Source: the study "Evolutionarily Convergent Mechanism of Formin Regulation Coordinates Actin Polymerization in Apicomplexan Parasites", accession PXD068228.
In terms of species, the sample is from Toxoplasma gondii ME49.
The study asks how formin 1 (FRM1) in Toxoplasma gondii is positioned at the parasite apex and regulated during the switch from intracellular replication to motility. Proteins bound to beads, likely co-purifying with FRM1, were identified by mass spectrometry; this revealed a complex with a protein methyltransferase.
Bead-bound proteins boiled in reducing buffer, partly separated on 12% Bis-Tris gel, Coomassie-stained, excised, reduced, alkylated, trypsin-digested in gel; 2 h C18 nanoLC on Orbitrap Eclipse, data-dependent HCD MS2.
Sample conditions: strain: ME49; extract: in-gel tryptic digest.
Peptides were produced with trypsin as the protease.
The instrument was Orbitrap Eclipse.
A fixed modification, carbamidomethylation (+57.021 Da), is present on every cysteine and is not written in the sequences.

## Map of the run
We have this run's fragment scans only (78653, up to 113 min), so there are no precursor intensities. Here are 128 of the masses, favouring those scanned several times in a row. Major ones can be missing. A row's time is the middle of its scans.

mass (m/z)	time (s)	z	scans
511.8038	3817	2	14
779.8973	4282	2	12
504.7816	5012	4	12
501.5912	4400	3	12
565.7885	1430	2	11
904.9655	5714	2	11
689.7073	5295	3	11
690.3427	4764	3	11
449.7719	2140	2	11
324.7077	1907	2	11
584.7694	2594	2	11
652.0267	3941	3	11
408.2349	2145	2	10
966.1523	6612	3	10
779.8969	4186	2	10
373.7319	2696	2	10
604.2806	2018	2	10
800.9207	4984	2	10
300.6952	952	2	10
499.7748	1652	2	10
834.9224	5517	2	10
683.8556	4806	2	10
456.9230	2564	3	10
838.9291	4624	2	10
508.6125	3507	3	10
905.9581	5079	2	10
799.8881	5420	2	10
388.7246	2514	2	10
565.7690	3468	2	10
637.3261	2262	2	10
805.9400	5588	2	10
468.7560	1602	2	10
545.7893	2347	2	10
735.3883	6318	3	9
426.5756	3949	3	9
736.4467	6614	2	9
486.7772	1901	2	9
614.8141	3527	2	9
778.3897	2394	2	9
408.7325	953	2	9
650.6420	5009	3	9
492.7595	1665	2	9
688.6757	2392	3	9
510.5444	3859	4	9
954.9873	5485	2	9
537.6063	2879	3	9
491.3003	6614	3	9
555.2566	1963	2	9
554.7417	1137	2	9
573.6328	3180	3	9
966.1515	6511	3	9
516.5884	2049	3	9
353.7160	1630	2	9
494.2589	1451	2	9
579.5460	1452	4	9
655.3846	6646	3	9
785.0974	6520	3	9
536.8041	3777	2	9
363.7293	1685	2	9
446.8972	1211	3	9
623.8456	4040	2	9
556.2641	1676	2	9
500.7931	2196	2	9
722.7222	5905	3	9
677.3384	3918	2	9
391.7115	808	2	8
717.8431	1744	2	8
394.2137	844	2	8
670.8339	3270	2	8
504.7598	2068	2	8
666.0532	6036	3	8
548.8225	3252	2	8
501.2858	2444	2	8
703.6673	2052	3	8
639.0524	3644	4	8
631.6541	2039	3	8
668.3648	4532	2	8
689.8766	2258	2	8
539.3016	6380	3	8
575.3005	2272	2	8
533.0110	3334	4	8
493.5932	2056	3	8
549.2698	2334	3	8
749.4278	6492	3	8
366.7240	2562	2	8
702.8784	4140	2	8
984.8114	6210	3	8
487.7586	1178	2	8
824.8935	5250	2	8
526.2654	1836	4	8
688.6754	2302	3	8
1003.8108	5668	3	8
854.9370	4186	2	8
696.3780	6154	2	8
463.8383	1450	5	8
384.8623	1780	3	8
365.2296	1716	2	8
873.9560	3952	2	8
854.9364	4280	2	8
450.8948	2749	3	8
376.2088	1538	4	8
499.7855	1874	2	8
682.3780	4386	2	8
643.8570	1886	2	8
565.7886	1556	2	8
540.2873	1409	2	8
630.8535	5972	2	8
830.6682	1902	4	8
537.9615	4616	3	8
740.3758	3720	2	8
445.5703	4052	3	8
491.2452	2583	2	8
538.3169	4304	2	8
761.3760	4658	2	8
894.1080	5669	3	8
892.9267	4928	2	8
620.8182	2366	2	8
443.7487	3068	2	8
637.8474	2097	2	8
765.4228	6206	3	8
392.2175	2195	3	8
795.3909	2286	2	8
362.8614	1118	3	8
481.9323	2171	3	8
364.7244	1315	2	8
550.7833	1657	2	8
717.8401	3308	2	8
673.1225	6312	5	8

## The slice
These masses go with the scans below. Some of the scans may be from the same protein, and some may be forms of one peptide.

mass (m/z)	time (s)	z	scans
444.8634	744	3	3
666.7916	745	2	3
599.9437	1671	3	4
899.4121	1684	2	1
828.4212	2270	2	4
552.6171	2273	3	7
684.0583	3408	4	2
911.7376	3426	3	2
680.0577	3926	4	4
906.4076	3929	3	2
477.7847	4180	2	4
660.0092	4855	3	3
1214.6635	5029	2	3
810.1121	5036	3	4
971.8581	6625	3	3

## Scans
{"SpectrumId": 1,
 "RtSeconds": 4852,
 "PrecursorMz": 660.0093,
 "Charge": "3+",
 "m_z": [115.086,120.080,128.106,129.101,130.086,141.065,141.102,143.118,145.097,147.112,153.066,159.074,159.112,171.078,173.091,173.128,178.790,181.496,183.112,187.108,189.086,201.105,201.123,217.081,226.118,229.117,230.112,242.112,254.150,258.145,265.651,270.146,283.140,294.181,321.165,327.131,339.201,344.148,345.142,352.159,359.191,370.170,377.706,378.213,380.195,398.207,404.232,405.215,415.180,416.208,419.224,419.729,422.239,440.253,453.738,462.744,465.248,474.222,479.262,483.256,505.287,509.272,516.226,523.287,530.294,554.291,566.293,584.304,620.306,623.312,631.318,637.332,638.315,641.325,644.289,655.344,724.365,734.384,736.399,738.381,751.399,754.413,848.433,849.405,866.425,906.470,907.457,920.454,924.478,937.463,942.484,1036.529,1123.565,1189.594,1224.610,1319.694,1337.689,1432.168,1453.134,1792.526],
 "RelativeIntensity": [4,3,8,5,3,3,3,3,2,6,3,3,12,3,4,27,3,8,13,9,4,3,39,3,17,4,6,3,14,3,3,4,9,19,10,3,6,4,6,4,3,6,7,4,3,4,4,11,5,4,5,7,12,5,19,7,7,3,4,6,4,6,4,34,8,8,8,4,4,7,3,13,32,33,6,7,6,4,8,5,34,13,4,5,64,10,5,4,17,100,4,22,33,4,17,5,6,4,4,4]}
Sequence: VTASGPQLTSVADLDTQFK
Assignment confidence: 99%
Protein: Rhoptry neck protein RON5 (RON5, S8ERS3)
Peak annotations: immonium F = 120.080 | y1-H2O = 129.101 | y1-NH3 = 130.086 | internal AS-H2O = 141.065 | internal TA-CO = 145.097 | y1 = 147.112 | internal AS = 159.074 | internal SV-CO = 159.112 | internal TS-H2O = 171.078 | internal TA = 173.091 | a2 = 173.128 | b2-H2O = 183.112 | internal SV = 187.108 | internal TS = 189.086 | b2 = 201.123 | internal DT = 217.081 | internal PQ = 226.118 | internal DL = 229.117 | internal TQ = 230.112 | internal SGP = 242.112 | b3-H2O = 254.150 | internal SVA = 258.145 | internal GPQ = 283.140 | y2 = 294.181 | internal DTQ-H2O = 327.131 | internal PQL = 339.201 | internal DTQ = 345.142 | b4 = 359.191 | internal SGPQ = 370.170 | b5-H2O = 398.207 | y3-H2O = 404.232 | y3-NH3 = 405.215 | internal ADLD = 415.180 | y3 = 422.239 | internal PQLT = 440.253 | y4 = 523.287 | y5-H2O = 620.306 | b7-H2O = 623.312 | y5 = 638.315 | b7 = 641.325 | b8-H2O = 736.399 | y6 = 751.399 | b8 = 754.413 | y7-NH3 = 849.405 | y7 = 866.425 | b10-H2O = 924.478 | y8 = 937.463 | b10 = 942.484 | y9 = 1036.529 | y10 = 1123.565 | y11 = 1224.610 | y12-H2O = 1319.694 | y12 = 1337.689

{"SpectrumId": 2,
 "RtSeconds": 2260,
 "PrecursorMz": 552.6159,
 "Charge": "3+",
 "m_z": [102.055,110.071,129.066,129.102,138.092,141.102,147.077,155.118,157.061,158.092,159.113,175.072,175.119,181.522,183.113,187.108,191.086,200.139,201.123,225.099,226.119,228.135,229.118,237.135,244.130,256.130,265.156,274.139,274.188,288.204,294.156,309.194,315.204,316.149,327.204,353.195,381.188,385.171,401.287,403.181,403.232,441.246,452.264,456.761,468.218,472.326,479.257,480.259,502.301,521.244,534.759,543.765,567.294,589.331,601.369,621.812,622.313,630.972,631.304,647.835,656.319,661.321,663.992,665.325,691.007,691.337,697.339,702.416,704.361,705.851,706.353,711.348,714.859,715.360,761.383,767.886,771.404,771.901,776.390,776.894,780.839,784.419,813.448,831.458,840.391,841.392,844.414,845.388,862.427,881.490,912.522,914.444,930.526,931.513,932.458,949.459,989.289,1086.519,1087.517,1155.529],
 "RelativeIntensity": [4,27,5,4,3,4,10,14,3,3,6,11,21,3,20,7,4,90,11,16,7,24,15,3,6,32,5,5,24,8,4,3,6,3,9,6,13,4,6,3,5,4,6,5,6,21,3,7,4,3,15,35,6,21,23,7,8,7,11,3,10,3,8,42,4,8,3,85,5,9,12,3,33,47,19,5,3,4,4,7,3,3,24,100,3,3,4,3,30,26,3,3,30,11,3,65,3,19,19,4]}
Sequence: NLVSGVHSTGDSVEVR
Assignment confidence: 99%
Protein: Rhoptry neck protein RON5 (RON5, S8ERS3)
Peak annotations: immonium E = 102.055 | immonium H = 110.071 | y1-NH3 = 158.092 | internal VS-CO = 159.113 | y1 = 175.119 | internal VS = 187.108 | a2 = 200.139 | internal VE-CO = 201.123 | internal HS = 225.099 | internal VSG-H2O = 226.119 | b2 = 228.135 | internal VE = 229.118 | internal VH = 237.135 | internal VSG = 244.130 | y2 = 274.188 | internal GVH = 294.156 | b3-H2O = 309.194 | internal SVE = 316.149 | b3 = 327.204 | internal SGVH = 381.188 | y3 = 403.232 | y4 = 502.301 | y10-H2O++ = 534.759 | y10++ = 543.765 | y5 = 589.331 | y12++ = 621.812 | y12++ 13C = 622.313 | y13-H2O++ = 656.319 | y13++ = 665.325 | y6 = 704.361 | y14-H2O++ = 705.851 | y14-NH3++ = 706.353 | y14++ = 714.859 | y14++ 13C = 715.360 | y7 = 761.383 | y15++ = 771.404 | y15++ 13C = 771.901 | y8-H2O = 844.414 | y8 = 862.427 | y9 = 949.459 | y10 = 1086.519 | y10 13C = 1087.517
Probably mixed in: SSVETEAIIR/2 at m/z 552.80, with b2 = 175.072 | b3 = 274.139 | y2 = 288.204 | y3 = 401.287 | b4 = 403.181 | y4 = 472.326 | y5 = 601.369 | y6 = 702.416 | y7 = 831.458 | y8 = 930.526

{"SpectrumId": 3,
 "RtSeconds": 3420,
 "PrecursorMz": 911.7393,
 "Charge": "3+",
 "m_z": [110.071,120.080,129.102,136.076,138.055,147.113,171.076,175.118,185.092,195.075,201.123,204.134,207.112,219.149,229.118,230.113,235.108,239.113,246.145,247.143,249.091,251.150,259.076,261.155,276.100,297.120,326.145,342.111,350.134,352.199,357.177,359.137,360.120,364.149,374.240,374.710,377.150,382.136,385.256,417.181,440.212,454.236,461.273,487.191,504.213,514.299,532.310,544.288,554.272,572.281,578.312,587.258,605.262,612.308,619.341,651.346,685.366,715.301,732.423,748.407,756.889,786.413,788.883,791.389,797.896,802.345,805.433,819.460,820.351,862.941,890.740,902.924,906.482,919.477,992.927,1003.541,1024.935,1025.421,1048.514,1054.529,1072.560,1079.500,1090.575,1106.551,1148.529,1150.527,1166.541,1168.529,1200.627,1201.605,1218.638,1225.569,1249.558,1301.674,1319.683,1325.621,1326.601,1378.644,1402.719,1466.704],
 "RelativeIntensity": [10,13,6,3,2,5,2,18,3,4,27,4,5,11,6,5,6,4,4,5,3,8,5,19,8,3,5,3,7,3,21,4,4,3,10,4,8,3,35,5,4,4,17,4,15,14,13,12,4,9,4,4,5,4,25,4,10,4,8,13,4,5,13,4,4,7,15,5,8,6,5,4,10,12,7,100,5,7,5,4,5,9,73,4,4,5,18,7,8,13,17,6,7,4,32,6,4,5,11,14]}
Sequence: VFSTHLTFNEDEM[Oxidation]SCNGPHEPIR
Assignment confidence: 99%
Protein: Rhoptry neck protein RON5 (RON5, S8ERS3)
Peak annotations: immonium H = 110.071 | immonium F = 120.080 | y1 = 175.118 | a2 = 219.149 | b2 = 247.143 | internal STH = 326.145 | internal THL = 352.199 | y6++ = 374.710 | y3 = 385.256 | y4 = 514.299 | a5 = 544.288 | b5-H2O = 554.272 | b5 = 572.281 | y5 = 651.346 | b6 = 685.366 | y6 = 748.407 | b7 = 786.413 | y7 = 805.433 | y8 = 919.477 | y17-CH4SO++ = 992.927 | y17++ = 1024.935 | y9 = 1079.500 | y10-H2O = 1148.529 | y10 = 1166.541

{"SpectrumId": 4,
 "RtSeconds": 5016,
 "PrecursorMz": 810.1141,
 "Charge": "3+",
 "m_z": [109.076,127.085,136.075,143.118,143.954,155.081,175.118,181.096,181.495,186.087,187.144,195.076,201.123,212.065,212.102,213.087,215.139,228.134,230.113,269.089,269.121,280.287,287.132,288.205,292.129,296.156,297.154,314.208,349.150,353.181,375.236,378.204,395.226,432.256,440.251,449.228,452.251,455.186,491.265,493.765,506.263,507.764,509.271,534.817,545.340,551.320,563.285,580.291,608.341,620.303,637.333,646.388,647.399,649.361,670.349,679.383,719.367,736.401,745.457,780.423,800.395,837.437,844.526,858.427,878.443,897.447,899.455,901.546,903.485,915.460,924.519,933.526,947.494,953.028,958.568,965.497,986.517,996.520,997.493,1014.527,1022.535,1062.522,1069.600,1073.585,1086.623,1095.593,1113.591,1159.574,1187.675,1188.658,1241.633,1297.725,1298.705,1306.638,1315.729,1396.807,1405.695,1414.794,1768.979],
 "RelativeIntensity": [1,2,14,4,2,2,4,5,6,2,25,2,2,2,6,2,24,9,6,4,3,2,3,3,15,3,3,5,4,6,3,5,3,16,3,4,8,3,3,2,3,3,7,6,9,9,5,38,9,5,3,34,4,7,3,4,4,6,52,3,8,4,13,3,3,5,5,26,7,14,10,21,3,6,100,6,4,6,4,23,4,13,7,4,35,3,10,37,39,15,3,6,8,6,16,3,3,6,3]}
Sequence: TIYQGPPTGVVQTQGGVVTLGSIR
Assignment confidence: 99%
Protein: Rhoptry neck protein RON5 (RON5, S8ERS3)
Peak annotations: internal GP-CO = 127.085 | immonium Y = 136.075 | internal GP = 155.081 | y1 = 175.118 | internal QG = 186.087 | a2 = 187.144 | internal VT = 201.123 | internal QT-H2O = 212.102 | b2 = 215.139 | internal VQ = 228.134 | internal QT = 230.113 | y2 = 288.205 | internal YQ = 292.129 | internal VTL = 314.208 | internal YQG = 349.150 | internal GPPT = 353.181 | y3 = 375.236 | b3 = 378.204 | y4 = 432.256 | internal PPTGV = 452.251 | b4 = 506.263 | y11-H2O++ = 534.817 | y5 = 545.340 | internal PPTGVV = 551.320 | b5 = 563.285 | y6 = 646.388 | y13-H2O++ = 649.361 | y7 = 745.457 | y8 = 844.526 | b8 = 858.427 | b9-H2O = 897.447 | y9 = 901.546 | b9 = 915.460 | y19-H2O++ = 924.519 | y19++ = 933.526 | y20-H2O++ = 953.028 | y10 = 958.568 | b10-H2O = 996.520 | b10-NH3 = 997.493 | b10 = 1014.527 | y11-NH3 = 1069.600 | y11 = 1086.623 | b11-H2O = 1095.593 | b11 = 1113.591 | y12 = 1187.675 | b12 = 1241.633 | y13-H2O = 1297.725 | y13-NH3 = 1298.705 | y13 = 1315.729 | y14-H2O = 1396.807 | y14 = 1414.794 | y18 = 1768.979

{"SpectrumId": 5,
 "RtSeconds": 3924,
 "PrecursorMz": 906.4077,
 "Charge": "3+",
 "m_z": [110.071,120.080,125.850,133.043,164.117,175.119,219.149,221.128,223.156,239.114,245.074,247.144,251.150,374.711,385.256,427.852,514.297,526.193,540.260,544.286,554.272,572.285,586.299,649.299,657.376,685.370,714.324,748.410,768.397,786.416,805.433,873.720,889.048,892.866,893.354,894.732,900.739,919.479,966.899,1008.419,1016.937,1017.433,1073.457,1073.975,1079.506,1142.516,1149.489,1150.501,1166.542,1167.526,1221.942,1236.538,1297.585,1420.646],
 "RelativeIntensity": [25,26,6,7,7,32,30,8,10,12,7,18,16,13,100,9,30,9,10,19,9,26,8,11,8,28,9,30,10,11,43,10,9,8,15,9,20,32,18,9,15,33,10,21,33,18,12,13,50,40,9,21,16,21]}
Against scan 3, the neutral mass is about 15.99 Da lighter. Shared peaks include that scan's y3, y4, y6, y6++, y7, y8, y9 and y10. Shifted by that mass, divided by the ion's charge: that scan's y17++ to 1016.937.
Sequence: VFSTHLTFNEDEMSCNGPHEPIR
Assignment confidence: 99%
Protein: Rhoptry neck protein RON5 (RON5, S8ERS3)
Peak annotations: immonium H = 110.071 | immonium F = 120.080 | immonium C(cam) = 133.043 | y1 = 175.119 | a2 = 219.149 | internal HL-CO = 223.156 | internal TH = 239.114 | b2 = 247.144 | internal HL = 251.150 | y6++ = 374.711 | y3 = 385.256 | y4 = 514.297 | y9++ = 540.260 | a5 = 544.286 | b5-H2O = 554.272 | b5 = 572.285 | y11++ = 649.299 | a6 = 657.376 | b6 = 685.370 | y6 = 748.410 | b7-H2O = 768.397 | b7 = 786.416 | y7 = 805.433 | y15++ = 892.866 | precursor-NH3+++ = 900.739 | y8 = 919.479 | y17-NH3++ = 1008.419 | y17++ = 1016.937 | y17++ 13C = 1017.433 | y18++ = 1073.457 | y9 = 1079.506 | y10 = 1166.542 | y11 = 1297.585 | b12 = 1420.646

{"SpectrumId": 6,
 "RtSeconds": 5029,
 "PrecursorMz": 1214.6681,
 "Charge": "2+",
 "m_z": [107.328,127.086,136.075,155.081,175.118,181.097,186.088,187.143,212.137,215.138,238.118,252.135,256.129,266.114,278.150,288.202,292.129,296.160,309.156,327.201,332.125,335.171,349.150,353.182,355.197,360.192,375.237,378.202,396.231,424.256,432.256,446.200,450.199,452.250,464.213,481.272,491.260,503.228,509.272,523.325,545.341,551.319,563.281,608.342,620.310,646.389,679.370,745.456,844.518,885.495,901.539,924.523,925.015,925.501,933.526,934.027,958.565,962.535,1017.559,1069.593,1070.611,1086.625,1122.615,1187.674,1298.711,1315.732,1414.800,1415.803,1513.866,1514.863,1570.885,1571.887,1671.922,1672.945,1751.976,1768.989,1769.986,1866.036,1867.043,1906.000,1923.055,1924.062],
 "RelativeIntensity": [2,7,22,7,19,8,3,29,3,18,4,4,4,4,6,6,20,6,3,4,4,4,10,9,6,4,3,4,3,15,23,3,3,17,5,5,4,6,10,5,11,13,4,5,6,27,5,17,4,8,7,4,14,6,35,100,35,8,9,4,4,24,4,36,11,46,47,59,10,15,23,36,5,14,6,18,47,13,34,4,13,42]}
The same neutral mass as scan 4, at another charge and at about the same time. Recurring here: scan 4's y9, y10, y11, y12, y13, y14, y18 and y19++.
Sequence: TIYQGPPTGVVQTQGGVVTLGSIR
Assignment confidence: 99%
Protein: Rhoptry neck protein RON5 (RON5, S8ERS3)
Peak annotations: internal GP-CO = 127.086 | immonium Y = 136.075 | internal GP = 155.081 | y1 = 175.118 | internal QG = 186.088 | a2 = 187.143 | b2 = 215.138 | internal PTG-H2O = 238.118 | internal GPP = 252.135 | internal PTG = 256.129 | internal PPT-H2O = 278.150 | y2 = 288.202 | internal YQ = 292.129 | internal PPT = 296.160 | internal VVQ = 327.201 | internal YQG = 349.150 | internal GPPT = 353.182 | internal PTGV = 355.197 | b3-H2O = 360.192 | y3 = 375.237 | b3 = 378.202 | y4 = 432.256 | internal YQGP = 446.200 | internal PPTGV = 452.250 | y5 = 545.341 | internal PPTGVV = 551.319 | b5 = 563.281 | y6 = 646.389 | y7 = 745.456 | y8 = 844.518 | y9 = 901.539 | y19-H2O++ = 924.523 | y19-NH3++ = 925.015 | y19++ = 933.526 | y10 = 958.565 | y21-NH3++ = 1017.559 | y11-NH3 = 1069.593 | y11 = 1086.625 | y12 = 1187.674 | y13-NH3 = 1298.711 | y13 = 1315.732 | y14 = 1414.800 | y14 13C = 1415.803 | y15 = 1513.866 | y15 13C = 1514.863 | y16 = 1570.885 | y16 13C = 1571.887 | y17 = 1671.922 | y18-NH3 = 1751.976 | y18 = 1768.989 | y19 = 1866.036 | y20 = 1923.055

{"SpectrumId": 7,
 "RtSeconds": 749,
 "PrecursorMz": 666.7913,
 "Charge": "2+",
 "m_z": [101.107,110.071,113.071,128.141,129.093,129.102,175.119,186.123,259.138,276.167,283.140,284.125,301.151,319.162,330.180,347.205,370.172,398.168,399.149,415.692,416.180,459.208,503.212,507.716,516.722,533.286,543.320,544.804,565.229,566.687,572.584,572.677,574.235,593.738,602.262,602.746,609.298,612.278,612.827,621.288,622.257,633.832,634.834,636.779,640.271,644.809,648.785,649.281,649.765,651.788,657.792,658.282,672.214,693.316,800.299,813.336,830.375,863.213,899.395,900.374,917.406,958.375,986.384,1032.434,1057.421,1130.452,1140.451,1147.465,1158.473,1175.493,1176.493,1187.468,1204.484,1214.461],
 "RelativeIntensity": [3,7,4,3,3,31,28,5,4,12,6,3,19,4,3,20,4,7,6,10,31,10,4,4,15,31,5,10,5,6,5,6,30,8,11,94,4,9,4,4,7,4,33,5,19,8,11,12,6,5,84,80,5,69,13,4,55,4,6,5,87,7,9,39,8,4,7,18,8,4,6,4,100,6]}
Sequence: KGDDSHCWATR
Assignment confidence: 99%
Protein: Rhoptry neck protein RON5 (RON5, S8ERS3)
Peak annotations: a1 = 101.107 | immonium H = 110.071 | y1 = 175.119 | b2 = 186.123 | y2-NH3 = 259.138 | y2 = 276.167 | b3-H2O = 283.140 | b3-NH3 = 284.125 | b3 = 301.151 | y3-NH3 = 330.180 | y3 = 347.205 | b4-H2O = 398.168 | b4-NH3 = 399.149 | y6++ = 415.692 | b4 = 416.180 | y7++ = 459.208 | b5 = 503.212 | y8-H2O++ = 507.716 | y8++ = 516.722 | y4 = 533.286 | y9-H2O++ = 565.229 | y9++ = 574.235 | y10-H2O++ = 593.738 | y10++ = 602.746 | a6 = 612.278 | b6-H2O = 622.257 | b6 = 640.271 | precursor-H2O++ = 657.792 | precursor-NH3++ = 658.282 | y5 = 693.316 | b7 = 800.299 | y6 = 830.375 | y7-H2O = 899.395 | y7-NH3 = 900.374 | y7 = 917.406 | b8 = 986.384 | y8 = 1032.434 | b9 = 1057.421 | b10-H2O = 1140.451 | y9 = 1147.465 | b10 = 1158.473 | y10-NH3 = 1187.468 | y10 = 1204.484

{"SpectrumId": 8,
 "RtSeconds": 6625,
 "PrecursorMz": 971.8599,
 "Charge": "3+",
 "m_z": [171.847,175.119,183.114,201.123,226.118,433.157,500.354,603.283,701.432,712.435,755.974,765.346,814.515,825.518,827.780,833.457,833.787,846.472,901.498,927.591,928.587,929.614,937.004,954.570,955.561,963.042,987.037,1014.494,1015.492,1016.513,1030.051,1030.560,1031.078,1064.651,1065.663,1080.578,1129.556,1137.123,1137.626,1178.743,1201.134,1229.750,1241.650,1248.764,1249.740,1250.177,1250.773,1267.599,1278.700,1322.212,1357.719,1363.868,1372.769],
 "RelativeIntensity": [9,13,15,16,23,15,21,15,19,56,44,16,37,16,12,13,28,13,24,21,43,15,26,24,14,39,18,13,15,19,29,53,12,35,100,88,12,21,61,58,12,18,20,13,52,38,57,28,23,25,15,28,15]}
Sequence: VTASGPQLTSVADLDTQFKEIPDLVLR
Assignment confidence: 90%
Protein: Rhoptry neck protein RON5 (RON5, S8ERS3)
Peak annotations: y1 = 175.119 | b2-H2O = 183.114 | b2 = 201.123 | y4 = 500.354 | y6 = 712.435 | y7 = 825.518 | y16++ = 937.004 | y18++ = 1030.051 | y18++ 13C = 1030.560 | y9-H2O = 1064.651 | y19++ = 1080.578 | y20++ = 1137.123

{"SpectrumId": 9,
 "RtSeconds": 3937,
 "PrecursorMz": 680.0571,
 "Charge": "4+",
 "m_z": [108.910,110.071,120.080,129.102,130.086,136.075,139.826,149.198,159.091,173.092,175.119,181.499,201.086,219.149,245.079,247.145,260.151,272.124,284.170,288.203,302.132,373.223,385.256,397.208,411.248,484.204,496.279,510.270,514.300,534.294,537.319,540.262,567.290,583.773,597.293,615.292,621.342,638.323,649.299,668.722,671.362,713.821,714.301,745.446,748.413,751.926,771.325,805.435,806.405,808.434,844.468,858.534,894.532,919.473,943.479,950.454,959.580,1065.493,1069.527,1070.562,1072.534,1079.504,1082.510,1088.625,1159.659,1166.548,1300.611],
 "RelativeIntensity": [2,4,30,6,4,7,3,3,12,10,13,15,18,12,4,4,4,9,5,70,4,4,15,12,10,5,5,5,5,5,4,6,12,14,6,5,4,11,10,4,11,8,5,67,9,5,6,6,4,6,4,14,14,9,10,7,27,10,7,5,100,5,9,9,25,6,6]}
The same neutral mass as scan 5, in a different charge state and at about the same time. Shared peaks include that scan's y4, y6, y7, y8, y9, y9++, y10 and y11++.
Sequence: VFSTHLTFNEDEMSCNGPHEPIR
Assignment confidence: 99%
Protein: Rhoptry neck protein RON5 (RON5, S8ERS3)
Peak annotations: immonium H = 110.071 | immonium F = 120.080 | y1 = 175.119 | a2 = 219.149 | b2 = 247.145 | y2 = 288.203 | y3 = 385.256 | y4-H2O = 496.279 | y4 = 514.300 | y9++ = 540.262 | y10++ = 583.773 | y11++ = 649.299 | y12++ = 713.821 | y6 = 748.413 | y13++ = 771.325 | y7 = 805.435 | y8 = 919.473 | y9 = 1079.504 | y10 = 1166.548

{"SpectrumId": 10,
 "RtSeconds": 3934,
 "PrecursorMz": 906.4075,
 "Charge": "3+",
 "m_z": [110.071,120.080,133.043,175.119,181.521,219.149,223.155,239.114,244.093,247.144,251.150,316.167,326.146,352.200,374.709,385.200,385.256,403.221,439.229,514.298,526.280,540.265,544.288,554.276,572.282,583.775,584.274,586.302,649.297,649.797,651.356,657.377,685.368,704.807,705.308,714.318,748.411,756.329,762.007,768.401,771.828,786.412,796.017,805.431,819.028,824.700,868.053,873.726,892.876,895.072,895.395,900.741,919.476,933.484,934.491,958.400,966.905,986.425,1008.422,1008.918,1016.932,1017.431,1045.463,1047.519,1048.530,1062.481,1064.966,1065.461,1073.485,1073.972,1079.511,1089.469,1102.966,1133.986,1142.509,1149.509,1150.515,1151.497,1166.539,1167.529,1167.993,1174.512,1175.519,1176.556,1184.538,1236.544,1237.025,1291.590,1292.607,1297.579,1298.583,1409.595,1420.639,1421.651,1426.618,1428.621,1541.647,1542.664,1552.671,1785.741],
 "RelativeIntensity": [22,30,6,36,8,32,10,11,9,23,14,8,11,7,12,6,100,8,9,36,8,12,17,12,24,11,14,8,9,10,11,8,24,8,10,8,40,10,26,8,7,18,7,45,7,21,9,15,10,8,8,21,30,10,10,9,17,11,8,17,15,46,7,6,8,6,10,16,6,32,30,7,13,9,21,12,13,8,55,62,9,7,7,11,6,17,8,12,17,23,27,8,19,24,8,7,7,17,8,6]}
Same precursor as scan 5 and at about the same time. The peaks in common include that scan's y8, y9, y9++, y10, y11, y11++, y15++ and y17++.
Sequence: VFSTHLTFNEDEMSCNGPHEPIR
Assignment confidence: 99%
Protein: Rhoptry neck protein RON5 (RON5, S8ERS3)
Peak annotations: immonium H = 110.071 | immonium F = 120.080 | immonium C(cam) = 133.043 | y1 = 175.119 | a2 = 219.149 | internal HL-CO = 223.155 | internal TH = 239.114 | internal NE = 244.093 | b2 = 247.144 | internal HL = 251.150 | b3-H2O = 316.167 | internal STH = 326.146 | internal THL = 352.200 | y6++ = 374.709 | y3 = 385.256 | y7++ = 403.221 | internal STHL = 439.229 | y4 = 514.298 | y9++ = 540.265 | a5 = 544.288 | b5-H2O = 554.276 | b5 = 572.282 | y10++ = 583.775 | y10++ 13C = 584.274 | y11++ = 649.297 | y11++ 13C = 649.797 | y5 = 651.356 | a6 = 657.377 | b6 = 685.368 | y12-H2O++ = 704.807 | y12-NH3++ = 705.308 | y6 = 748.411 | b7-H2O = 768.401 | b7 = 786.412 | y7 = 805.431 | y15++ = 892.876 | precursor-NH3+++ = 900.741 | y8 = 919.476 | b8 = 933.484 | b8 13C = 934.491 | y17-NH3++ = 1008.422 | y17-NH3++ 13C = 1008.918 | y17++ = 1016.932 | b9 = 1047.519 | b9 13C = 1048.530 | y9-NH3 = 1062.481 | y18-NH3++ = 1064.966 | y18-NH3++ 13C = 1065.461 | y18++ = 1073.485 | y9 = 1079.511 | y10-NH3 = 1149.509 | y10-NH3 13C = 1150.515 | y10 = 1166.539 | b10 = 1176.556 | b11 = 1291.590 | y11 = 1297.579 | y11 13C = 1298.583 | y12-NH3 = 1409.595 | b12 = 1420.639 | b12 13C = 1421.651 | y12 = 1426.618 | y13 = 1541.647

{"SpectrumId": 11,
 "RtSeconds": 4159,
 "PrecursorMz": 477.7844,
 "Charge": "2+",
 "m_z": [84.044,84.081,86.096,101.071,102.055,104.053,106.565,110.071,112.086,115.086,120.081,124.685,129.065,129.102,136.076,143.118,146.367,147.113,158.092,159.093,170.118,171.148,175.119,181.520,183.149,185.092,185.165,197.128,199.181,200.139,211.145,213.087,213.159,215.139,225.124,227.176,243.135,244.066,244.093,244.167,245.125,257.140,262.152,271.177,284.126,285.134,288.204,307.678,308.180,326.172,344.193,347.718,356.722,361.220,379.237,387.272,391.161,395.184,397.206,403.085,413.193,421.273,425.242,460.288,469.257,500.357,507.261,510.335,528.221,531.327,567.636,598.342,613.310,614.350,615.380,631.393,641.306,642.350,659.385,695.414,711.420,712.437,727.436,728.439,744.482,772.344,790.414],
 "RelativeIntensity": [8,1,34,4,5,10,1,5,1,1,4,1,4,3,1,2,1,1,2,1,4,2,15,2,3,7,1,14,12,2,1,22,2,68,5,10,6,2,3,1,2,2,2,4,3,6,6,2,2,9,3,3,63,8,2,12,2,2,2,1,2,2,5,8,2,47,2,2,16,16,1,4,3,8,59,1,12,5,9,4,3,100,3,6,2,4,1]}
Relative to scan 8, this peptide measures about 1959.00 Da lighter. Recurring here: that scan's y1, y4 and y6.
Sequence: EIPDLVLR
Assignment confidence: 99%
Protein: Rhoptry neck protein RON5 (RON5, S8ERS3)
Peak annotations: immonium E-H2O = 84.044 | immonium L/I = 86.096 | a1 = 102.055 | immonium R-NH3 = 112.086 | y1-NH3 = 158.092 | y1 = 175.119 | internal IP-CO = 183.149 | internal PD-CO = 185.092 | internal LV-CO = 185.165 | internal IP = 211.145 | internal PD = 213.087 | internal LV = 213.159 | a2 = 215.139 | b2-H2O = 225.124 | b2 = 243.135 | y2-NH3 = 271.177 | y2 = 288.204 | internal IPD = 326.172 | y6-H2O++ = 347.718 | y6++ = 356.722 | y3 = 387.272 | internal PDLV = 425.242 | y4 = 500.357 | y5 = 615.380 | y6-NH3 = 695.414 | y6 = 712.437
Probably mixed in: HFQDLMQAVVSR/3 at m/z 477.58, with y2 = 262.152 | b2 = 285.134 | y3 = 361.220 | b3 = 413.193 | y4 = 460.288 | b4 = 528.221 | y5 = 531.327 | b5 = 641.306 | y6 = 659.385 | b6 = 772.344

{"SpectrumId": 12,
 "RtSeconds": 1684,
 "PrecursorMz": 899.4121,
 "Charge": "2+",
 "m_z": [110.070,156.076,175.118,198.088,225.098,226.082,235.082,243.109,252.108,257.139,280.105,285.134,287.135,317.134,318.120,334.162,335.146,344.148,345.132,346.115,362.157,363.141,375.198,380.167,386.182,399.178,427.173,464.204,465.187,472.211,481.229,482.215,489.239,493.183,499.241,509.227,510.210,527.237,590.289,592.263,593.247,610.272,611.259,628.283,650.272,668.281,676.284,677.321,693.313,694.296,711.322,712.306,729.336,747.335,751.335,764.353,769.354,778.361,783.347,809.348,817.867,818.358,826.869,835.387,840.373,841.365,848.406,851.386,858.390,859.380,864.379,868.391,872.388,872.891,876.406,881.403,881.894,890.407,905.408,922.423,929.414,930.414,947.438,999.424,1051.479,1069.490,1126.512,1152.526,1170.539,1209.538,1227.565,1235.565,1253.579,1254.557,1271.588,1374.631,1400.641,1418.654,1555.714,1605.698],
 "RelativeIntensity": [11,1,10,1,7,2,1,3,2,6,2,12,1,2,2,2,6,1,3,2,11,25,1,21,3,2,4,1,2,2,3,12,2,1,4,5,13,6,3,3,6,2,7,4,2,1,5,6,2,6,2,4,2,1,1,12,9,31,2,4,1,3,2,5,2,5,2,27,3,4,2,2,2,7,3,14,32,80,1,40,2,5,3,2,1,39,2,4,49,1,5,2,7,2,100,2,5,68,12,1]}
Sequence: QNHFTTFASSSTNAER
Assignment confidence: 99%
Protein: Rhoptry neck protein RON5 (RON5, S8ERS3)
Peak annotations: immonium H = 110.070 | y1 = 175.118 | b2-H2O = 225.098 | b2-NH3 = 226.082 | b2 = 243.109 | internal NH = 252.108 | internal HF-CO = 257.139 | internal HF = 285.134 | y2-NH3 = 287.135 | b3-H2O = 362.157 | b3-NH3 = 363.141 | y3 = 375.198 | b3 = 380.167 | internal HFT = 386.182 | internal NHF = 399.178 | y4-NH3 = 472.211 | y4 = 489.239 | a4 = 499.241 | b4-H2O = 509.227 | b4-NH3 = 510.210 | b4 = 527.237 | y5 = 590.289 | b5-H2O = 610.272 | b5-NH3 = 611.259 | b5 = 628.283 | y6 = 677.321 | b6-H2O = 711.322 | b6 = 729.336 | y7 = 764.353 | y14-H2O++ = 769.354 | y14++ = 778.361 | y15-NH3++ = 826.869 | y15++ = 835.387 | a7 = 848.406 | y8 = 851.386 | b7-H2O = 858.390 | b7-NH3 = 859.380 | b7 = 876.406 | precursor-H2O++ = 890.407 | y9 = 922.423 | b8-NH3 = 930.414 | b8 = 947.438 | y10-H2O = 1051.479 | y10 = 1069.490 | y11-H2O = 1152.526 | y11 = 1170.539 | y12-H2O = 1253.579 | y12-NH3 = 1254.557 | y12 = 1271.588 | y13-H2O = 1400.641 | y13 = 1418.654 | y14 = 1555.714 | b15-H2O = 1605.698

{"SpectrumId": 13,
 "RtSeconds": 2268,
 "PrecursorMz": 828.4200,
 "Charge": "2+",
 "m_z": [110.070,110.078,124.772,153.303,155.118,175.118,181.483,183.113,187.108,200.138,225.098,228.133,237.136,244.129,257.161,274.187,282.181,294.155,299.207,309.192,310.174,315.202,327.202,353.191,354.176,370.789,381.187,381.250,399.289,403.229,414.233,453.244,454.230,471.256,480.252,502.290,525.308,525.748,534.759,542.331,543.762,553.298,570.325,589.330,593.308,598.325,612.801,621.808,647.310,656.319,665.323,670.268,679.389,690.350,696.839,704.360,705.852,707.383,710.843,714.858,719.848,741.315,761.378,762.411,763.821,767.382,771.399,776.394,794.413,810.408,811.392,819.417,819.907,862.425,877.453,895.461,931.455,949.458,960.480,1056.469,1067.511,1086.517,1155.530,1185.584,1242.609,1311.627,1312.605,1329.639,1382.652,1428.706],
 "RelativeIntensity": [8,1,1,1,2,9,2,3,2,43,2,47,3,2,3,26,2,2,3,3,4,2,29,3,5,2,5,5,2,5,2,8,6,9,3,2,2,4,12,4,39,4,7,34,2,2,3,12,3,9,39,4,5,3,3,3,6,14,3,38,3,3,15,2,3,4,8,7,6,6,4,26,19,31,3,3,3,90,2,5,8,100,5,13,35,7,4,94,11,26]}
Same neutral mass as scan 2, in a different charge state and at about the same time. Recurring here: that scan's y8, y9, y10, y10++, y12++, y13++, y14++ and y15++.
Sequence: NLVSGVHSTGDSVEVR
Assignment confidence: 99%
Protein: Rhoptry neck protein RON5 (RON5, S8ERS3)
Peak annotations: immonium H = 110.070 | y1 = 175.118 | internal VS = 187.108 | a2 = 200.138 | internal HS = 225.098 | b2 = 228.133 | internal VH = 237.136 | internal VSG = 244.129 | y2-NH3 = 257.161 | y2 = 274.187 | internal GVH = 294.155 | a3 = 299.207 | b3-H2O = 309.192 | b3-NH3 = 310.174 | b3 = 327.202 | internal SGVH = 381.187 | y3 = 403.229 | b4 = 414.233 | b5-H2O = 453.244 | b5-NH3 = 454.230 | b5 = 471.256 | b11-NH3++ = 525.748 | y10-H2O++ = 534.759 | a6 = 542.331 | y10++ = 543.762 | b6-NH3 = 553.298 | b6 = 570.325 | y5 = 589.330 | y12-H2O++ = 612.801 | y12++ = 621.808 | y13-H2O++ = 656.319 | y13++ = 665.323 | a7 = 679.389 | b7-NH3 = 690.350 | y6 = 704.360 | y14-H2O++ = 705.852 | b7 = 707.383 | y14++ = 714.858 | y7 = 761.378 | y15++ = 771.399 | b8 = 794.413 | precursor-H2O++ = 819.417 | precursor-NH3++ = 819.907 | y8 = 862.425 | b9-H2O = 877.453 | b9 = 895.461 | y9-H2O = 931.455 | y9 = 949.458 | b11 = 1067.511 | y10 = 1086.517 | y11 = 1185.584 | y12 = 1242.609 | y13-H2O = 1311.627 | y13-NH3 = 1312.605 | y13 = 1329.639 | b14 = 1382.652 | y14 = 1428.706

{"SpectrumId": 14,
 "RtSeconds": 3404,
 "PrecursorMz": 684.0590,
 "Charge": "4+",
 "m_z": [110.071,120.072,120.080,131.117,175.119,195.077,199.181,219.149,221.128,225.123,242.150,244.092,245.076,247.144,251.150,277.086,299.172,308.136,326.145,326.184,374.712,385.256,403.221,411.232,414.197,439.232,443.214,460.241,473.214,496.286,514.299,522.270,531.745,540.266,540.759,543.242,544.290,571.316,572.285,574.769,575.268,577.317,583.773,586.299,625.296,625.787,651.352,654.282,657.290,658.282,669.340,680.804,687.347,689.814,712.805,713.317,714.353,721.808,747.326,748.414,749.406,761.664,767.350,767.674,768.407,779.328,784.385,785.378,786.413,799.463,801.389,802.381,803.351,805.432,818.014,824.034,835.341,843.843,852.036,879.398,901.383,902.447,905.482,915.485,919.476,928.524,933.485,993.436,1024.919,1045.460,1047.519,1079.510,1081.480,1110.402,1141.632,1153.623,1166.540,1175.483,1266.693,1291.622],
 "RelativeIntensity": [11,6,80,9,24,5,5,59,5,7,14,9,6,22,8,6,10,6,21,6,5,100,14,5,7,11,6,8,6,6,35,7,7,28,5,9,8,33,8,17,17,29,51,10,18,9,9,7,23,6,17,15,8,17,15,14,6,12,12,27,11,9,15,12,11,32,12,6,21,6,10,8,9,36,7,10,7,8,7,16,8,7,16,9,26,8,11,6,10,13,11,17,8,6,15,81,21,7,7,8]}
Same neutral mass as scan 3, in a different charge state and at about the same time. Shared peaks include scan 3's y5, y6, y6++, y7, y8, y9, y10 and y17++.
Sequence: VFSTHLTFNEDEM[Oxidation]SCNGPHEPIR
Assignment confidence: 99%
Protein: Rhoptry neck protein RON5 (RON5, S8ERS3)
Peak annotations: immonium H = 110.071 | immonium F = 120.080 | y1 = 175.119 | a2 = 219.149 | internal NE = 244.092 | internal ED = 245.076 | b2 = 247.144 | internal HL = 251.150 | internal EM[Oxidation] = 277.086 | internal STH-H2O = 308.136 | internal STH = 326.145 | y5++ = 326.184 | y6++ = 374.712 | y3 = 385.256 | y7++ = 403.221 | internal STHL = 439.232 | y8++ = 460.241 | internal FSTH = 473.214 | y4-H2O = 496.286 | y4 = 514.299 | y9-NH3++ = 531.745 | y9++ = 540.266 | a5 = 544.290 | b5 = 572.285 | y10-H2O++ = 574.769 | y10-NH3++ = 575.268 | y10++ = 583.773 | y11-CH4SO++ = 625.296 | y5 = 651.352 | y11++ = 657.290 | y12-CH4SO++ = 689.814 | y12-H2O++ = 712.805 | y12++ = 721.808 | y13-CH4SO++ = 747.326 | y6 = 748.414 | b7-H2O = 768.407 | y13++ = 779.328 | b7 = 786.413 | y7 = 805.432 | y14-NH3++ = 835.341 | y14++ = 843.843 | y8-NH3 = 902.447 | b8-H2O = 915.485 | y8 = 919.476 | b8 = 933.485 | y17++ = 1024.919 | b9 = 1047.519 | y9 = 1079.510 | y18++ = 1081.480 | y10 = 1166.540

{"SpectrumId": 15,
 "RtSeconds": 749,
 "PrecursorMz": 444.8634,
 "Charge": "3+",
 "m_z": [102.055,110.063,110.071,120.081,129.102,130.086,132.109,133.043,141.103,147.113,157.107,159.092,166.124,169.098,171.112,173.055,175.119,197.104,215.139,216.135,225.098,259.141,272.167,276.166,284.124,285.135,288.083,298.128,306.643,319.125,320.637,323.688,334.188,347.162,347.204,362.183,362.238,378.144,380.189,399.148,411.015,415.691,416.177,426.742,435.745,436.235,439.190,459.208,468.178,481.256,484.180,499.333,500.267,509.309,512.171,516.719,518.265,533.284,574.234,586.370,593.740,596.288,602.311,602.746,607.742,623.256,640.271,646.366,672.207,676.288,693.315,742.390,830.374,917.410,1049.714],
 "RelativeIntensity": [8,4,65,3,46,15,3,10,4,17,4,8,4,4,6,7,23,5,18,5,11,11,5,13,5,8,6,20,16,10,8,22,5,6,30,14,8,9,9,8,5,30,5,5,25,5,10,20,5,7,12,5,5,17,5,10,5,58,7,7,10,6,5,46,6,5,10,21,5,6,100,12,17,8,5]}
The same neutral mass as scan 7, at another charge and at about the same time. The peaks in common include that scan's y5, y6, y6++, y7, y7++, y8++, y9++ and y10++.
Sequence: KGDDSHCWATR
Assignment confidence: 99%
Protein: Rhoptry neck protein RON5 (RON5, S8ERS3)
Peak annotations: immonium H = 110.071 | immonium C(cam) = 133.043 | y1-H2O = 157.107 | immonium W = 159.092 | b2-NH3 = 169.098 | internal GD = 173.055 | y1 = 175.119 | internal SH-CO = 197.104 | internal SH = 225.098 | y2-NH3 = 259.141 | y2 = 276.166 | b3-NH3 = 284.124 | internal GDD = 288.083 | b6++ = 320.637 | y5++ = 347.162 | y3 = 347.204 | b4-NH3 = 399.148 | y6++ = 415.691 | b4 = 416.177 | precursor-NH3+++ = 439.190 | y7++ = 459.208 | internal HCW = 484.180 | y8++ = 516.719 | y4 = 533.284 | y9++ = 574.234 | y10-H2O++ = 593.740 | y10++ = 602.746 | b6 = 640.271 | y5-NH3 = 676.288 | y5 = 693.315 | y6 = 830.374 | y7 = 917.410

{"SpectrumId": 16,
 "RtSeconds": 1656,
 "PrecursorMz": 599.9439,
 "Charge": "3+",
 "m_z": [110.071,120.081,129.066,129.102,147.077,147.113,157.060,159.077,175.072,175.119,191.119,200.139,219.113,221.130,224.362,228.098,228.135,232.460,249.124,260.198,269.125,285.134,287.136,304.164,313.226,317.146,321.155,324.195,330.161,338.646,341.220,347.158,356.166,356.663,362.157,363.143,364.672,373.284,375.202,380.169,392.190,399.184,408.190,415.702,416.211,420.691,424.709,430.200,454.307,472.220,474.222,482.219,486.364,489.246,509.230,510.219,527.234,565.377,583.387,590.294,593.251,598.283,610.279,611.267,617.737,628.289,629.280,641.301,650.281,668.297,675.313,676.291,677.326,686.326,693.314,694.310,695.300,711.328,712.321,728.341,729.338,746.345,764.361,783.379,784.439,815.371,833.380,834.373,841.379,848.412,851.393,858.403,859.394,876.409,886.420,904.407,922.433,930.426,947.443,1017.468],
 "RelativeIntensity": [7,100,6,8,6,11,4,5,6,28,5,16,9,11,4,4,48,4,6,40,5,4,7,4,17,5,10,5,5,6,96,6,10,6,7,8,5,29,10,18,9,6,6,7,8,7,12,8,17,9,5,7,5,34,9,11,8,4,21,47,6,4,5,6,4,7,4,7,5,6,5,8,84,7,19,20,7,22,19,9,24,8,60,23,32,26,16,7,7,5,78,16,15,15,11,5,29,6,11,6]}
The same neutral mass as scan 12, in a different charge state and at about the same time. Recurring here: that scan's y1, y3, y4, y5, y6, y7, y8 and y9.
Sequence: QNHFTTFASSSTNAER
Assignment confidence: 99%
Protein: Rhoptry neck protein RON5 (RON5, S8ERS3)
Peak annotations: immonium H = 110.071 | immonium F = 120.081 | internal SS-CO = 147.077 | internal AS = 159.077 | internal SS = 175.072 | y1 = 175.119 | internal FA-CO = 191.119 | internal FA = 219.113 | internal FT-CO = 221.130 | internal FT = 249.124 | y2-NH3 = 287.136 | y2 = 304.164 | y6-H2O++ = 330.161 | b6-H2O++ = 356.166 | b6-NH3++ = 356.663 | b3-H2O = 362.157 | b3-NH3 = 363.143 | y3 = 375.202 | b3 = 380.169 | internal NHF = 399.184 | y4-NH3 = 472.220 | b8++ = 474.222 | y4 = 489.246 | b4-H2O = 509.230 | b4-NH3 = 510.219 | b4 = 527.234 | y5 = 590.294 | b5-H2O = 610.279 | b5-NH3 = 611.267 | b5 = 628.289 | y6 = 677.326 | b6-H2O = 711.328 | b13++ = 712.321 | b6 = 729.338 | y7-H2O = 746.345 | y7 = 764.361 | y8-H2O = 833.380 | y8-NH3 = 834.373 | a7 = 848.412 | y8 = 851.393 | b7-H2O = 858.403 | b7 = 876.409 | y9 = 922.433 | b8-NH3 = 930.426 | b8 = 947.443

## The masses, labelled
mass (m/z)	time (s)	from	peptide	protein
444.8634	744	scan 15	KGDDSHCWATR	RON5
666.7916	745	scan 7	KGDDSHCWATR	RON5
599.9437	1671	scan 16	QNHFTTFASSSTNAER	RON5
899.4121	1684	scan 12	QNHFTTFASSSTNAER	RON5
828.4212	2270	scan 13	NLVSGVHSTGDSVEVR	RON5
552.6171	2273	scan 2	NLVSGVHSTGDSVEVR	RON5
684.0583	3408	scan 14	VFSTHLTFNEDEM[Oxidation]SCNGPHEPIR	RON5
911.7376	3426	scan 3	VFSTHLTFNEDEM[Oxidation]SCNGPHEPIR	RON5
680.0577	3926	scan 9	VFSTHLTFNEDEMSCNGPHEPIR	RON5
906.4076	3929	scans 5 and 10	VFSTHLTFNEDEMSCNGPHEPIR	RON5
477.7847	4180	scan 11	EIPDLVLR	RON5
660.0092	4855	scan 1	VTASGPQLTSVADLDTQFK	RON5
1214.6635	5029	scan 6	TIYQGPPTGVVQTQGGVVTLGSIR	RON5
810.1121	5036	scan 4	TIYQGPPTGVVQTQGGVVTLGSIR	RON5
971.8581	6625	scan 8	VTASGPQLTSVADLDTQFKEIPDLVLR	RON5

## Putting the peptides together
- Scans 1, 2, 3, 4, 5, 6, 7, 8, 9, 10, 11, 12, 13, 14, 15 and 16: 8 peptides of Rhoptry neck protein RON5 (RON5, S8ERS3). These scans cover residues 1499-1521, 1527-1542, 1549-1559 and 1636-1702 of its 1702 residues.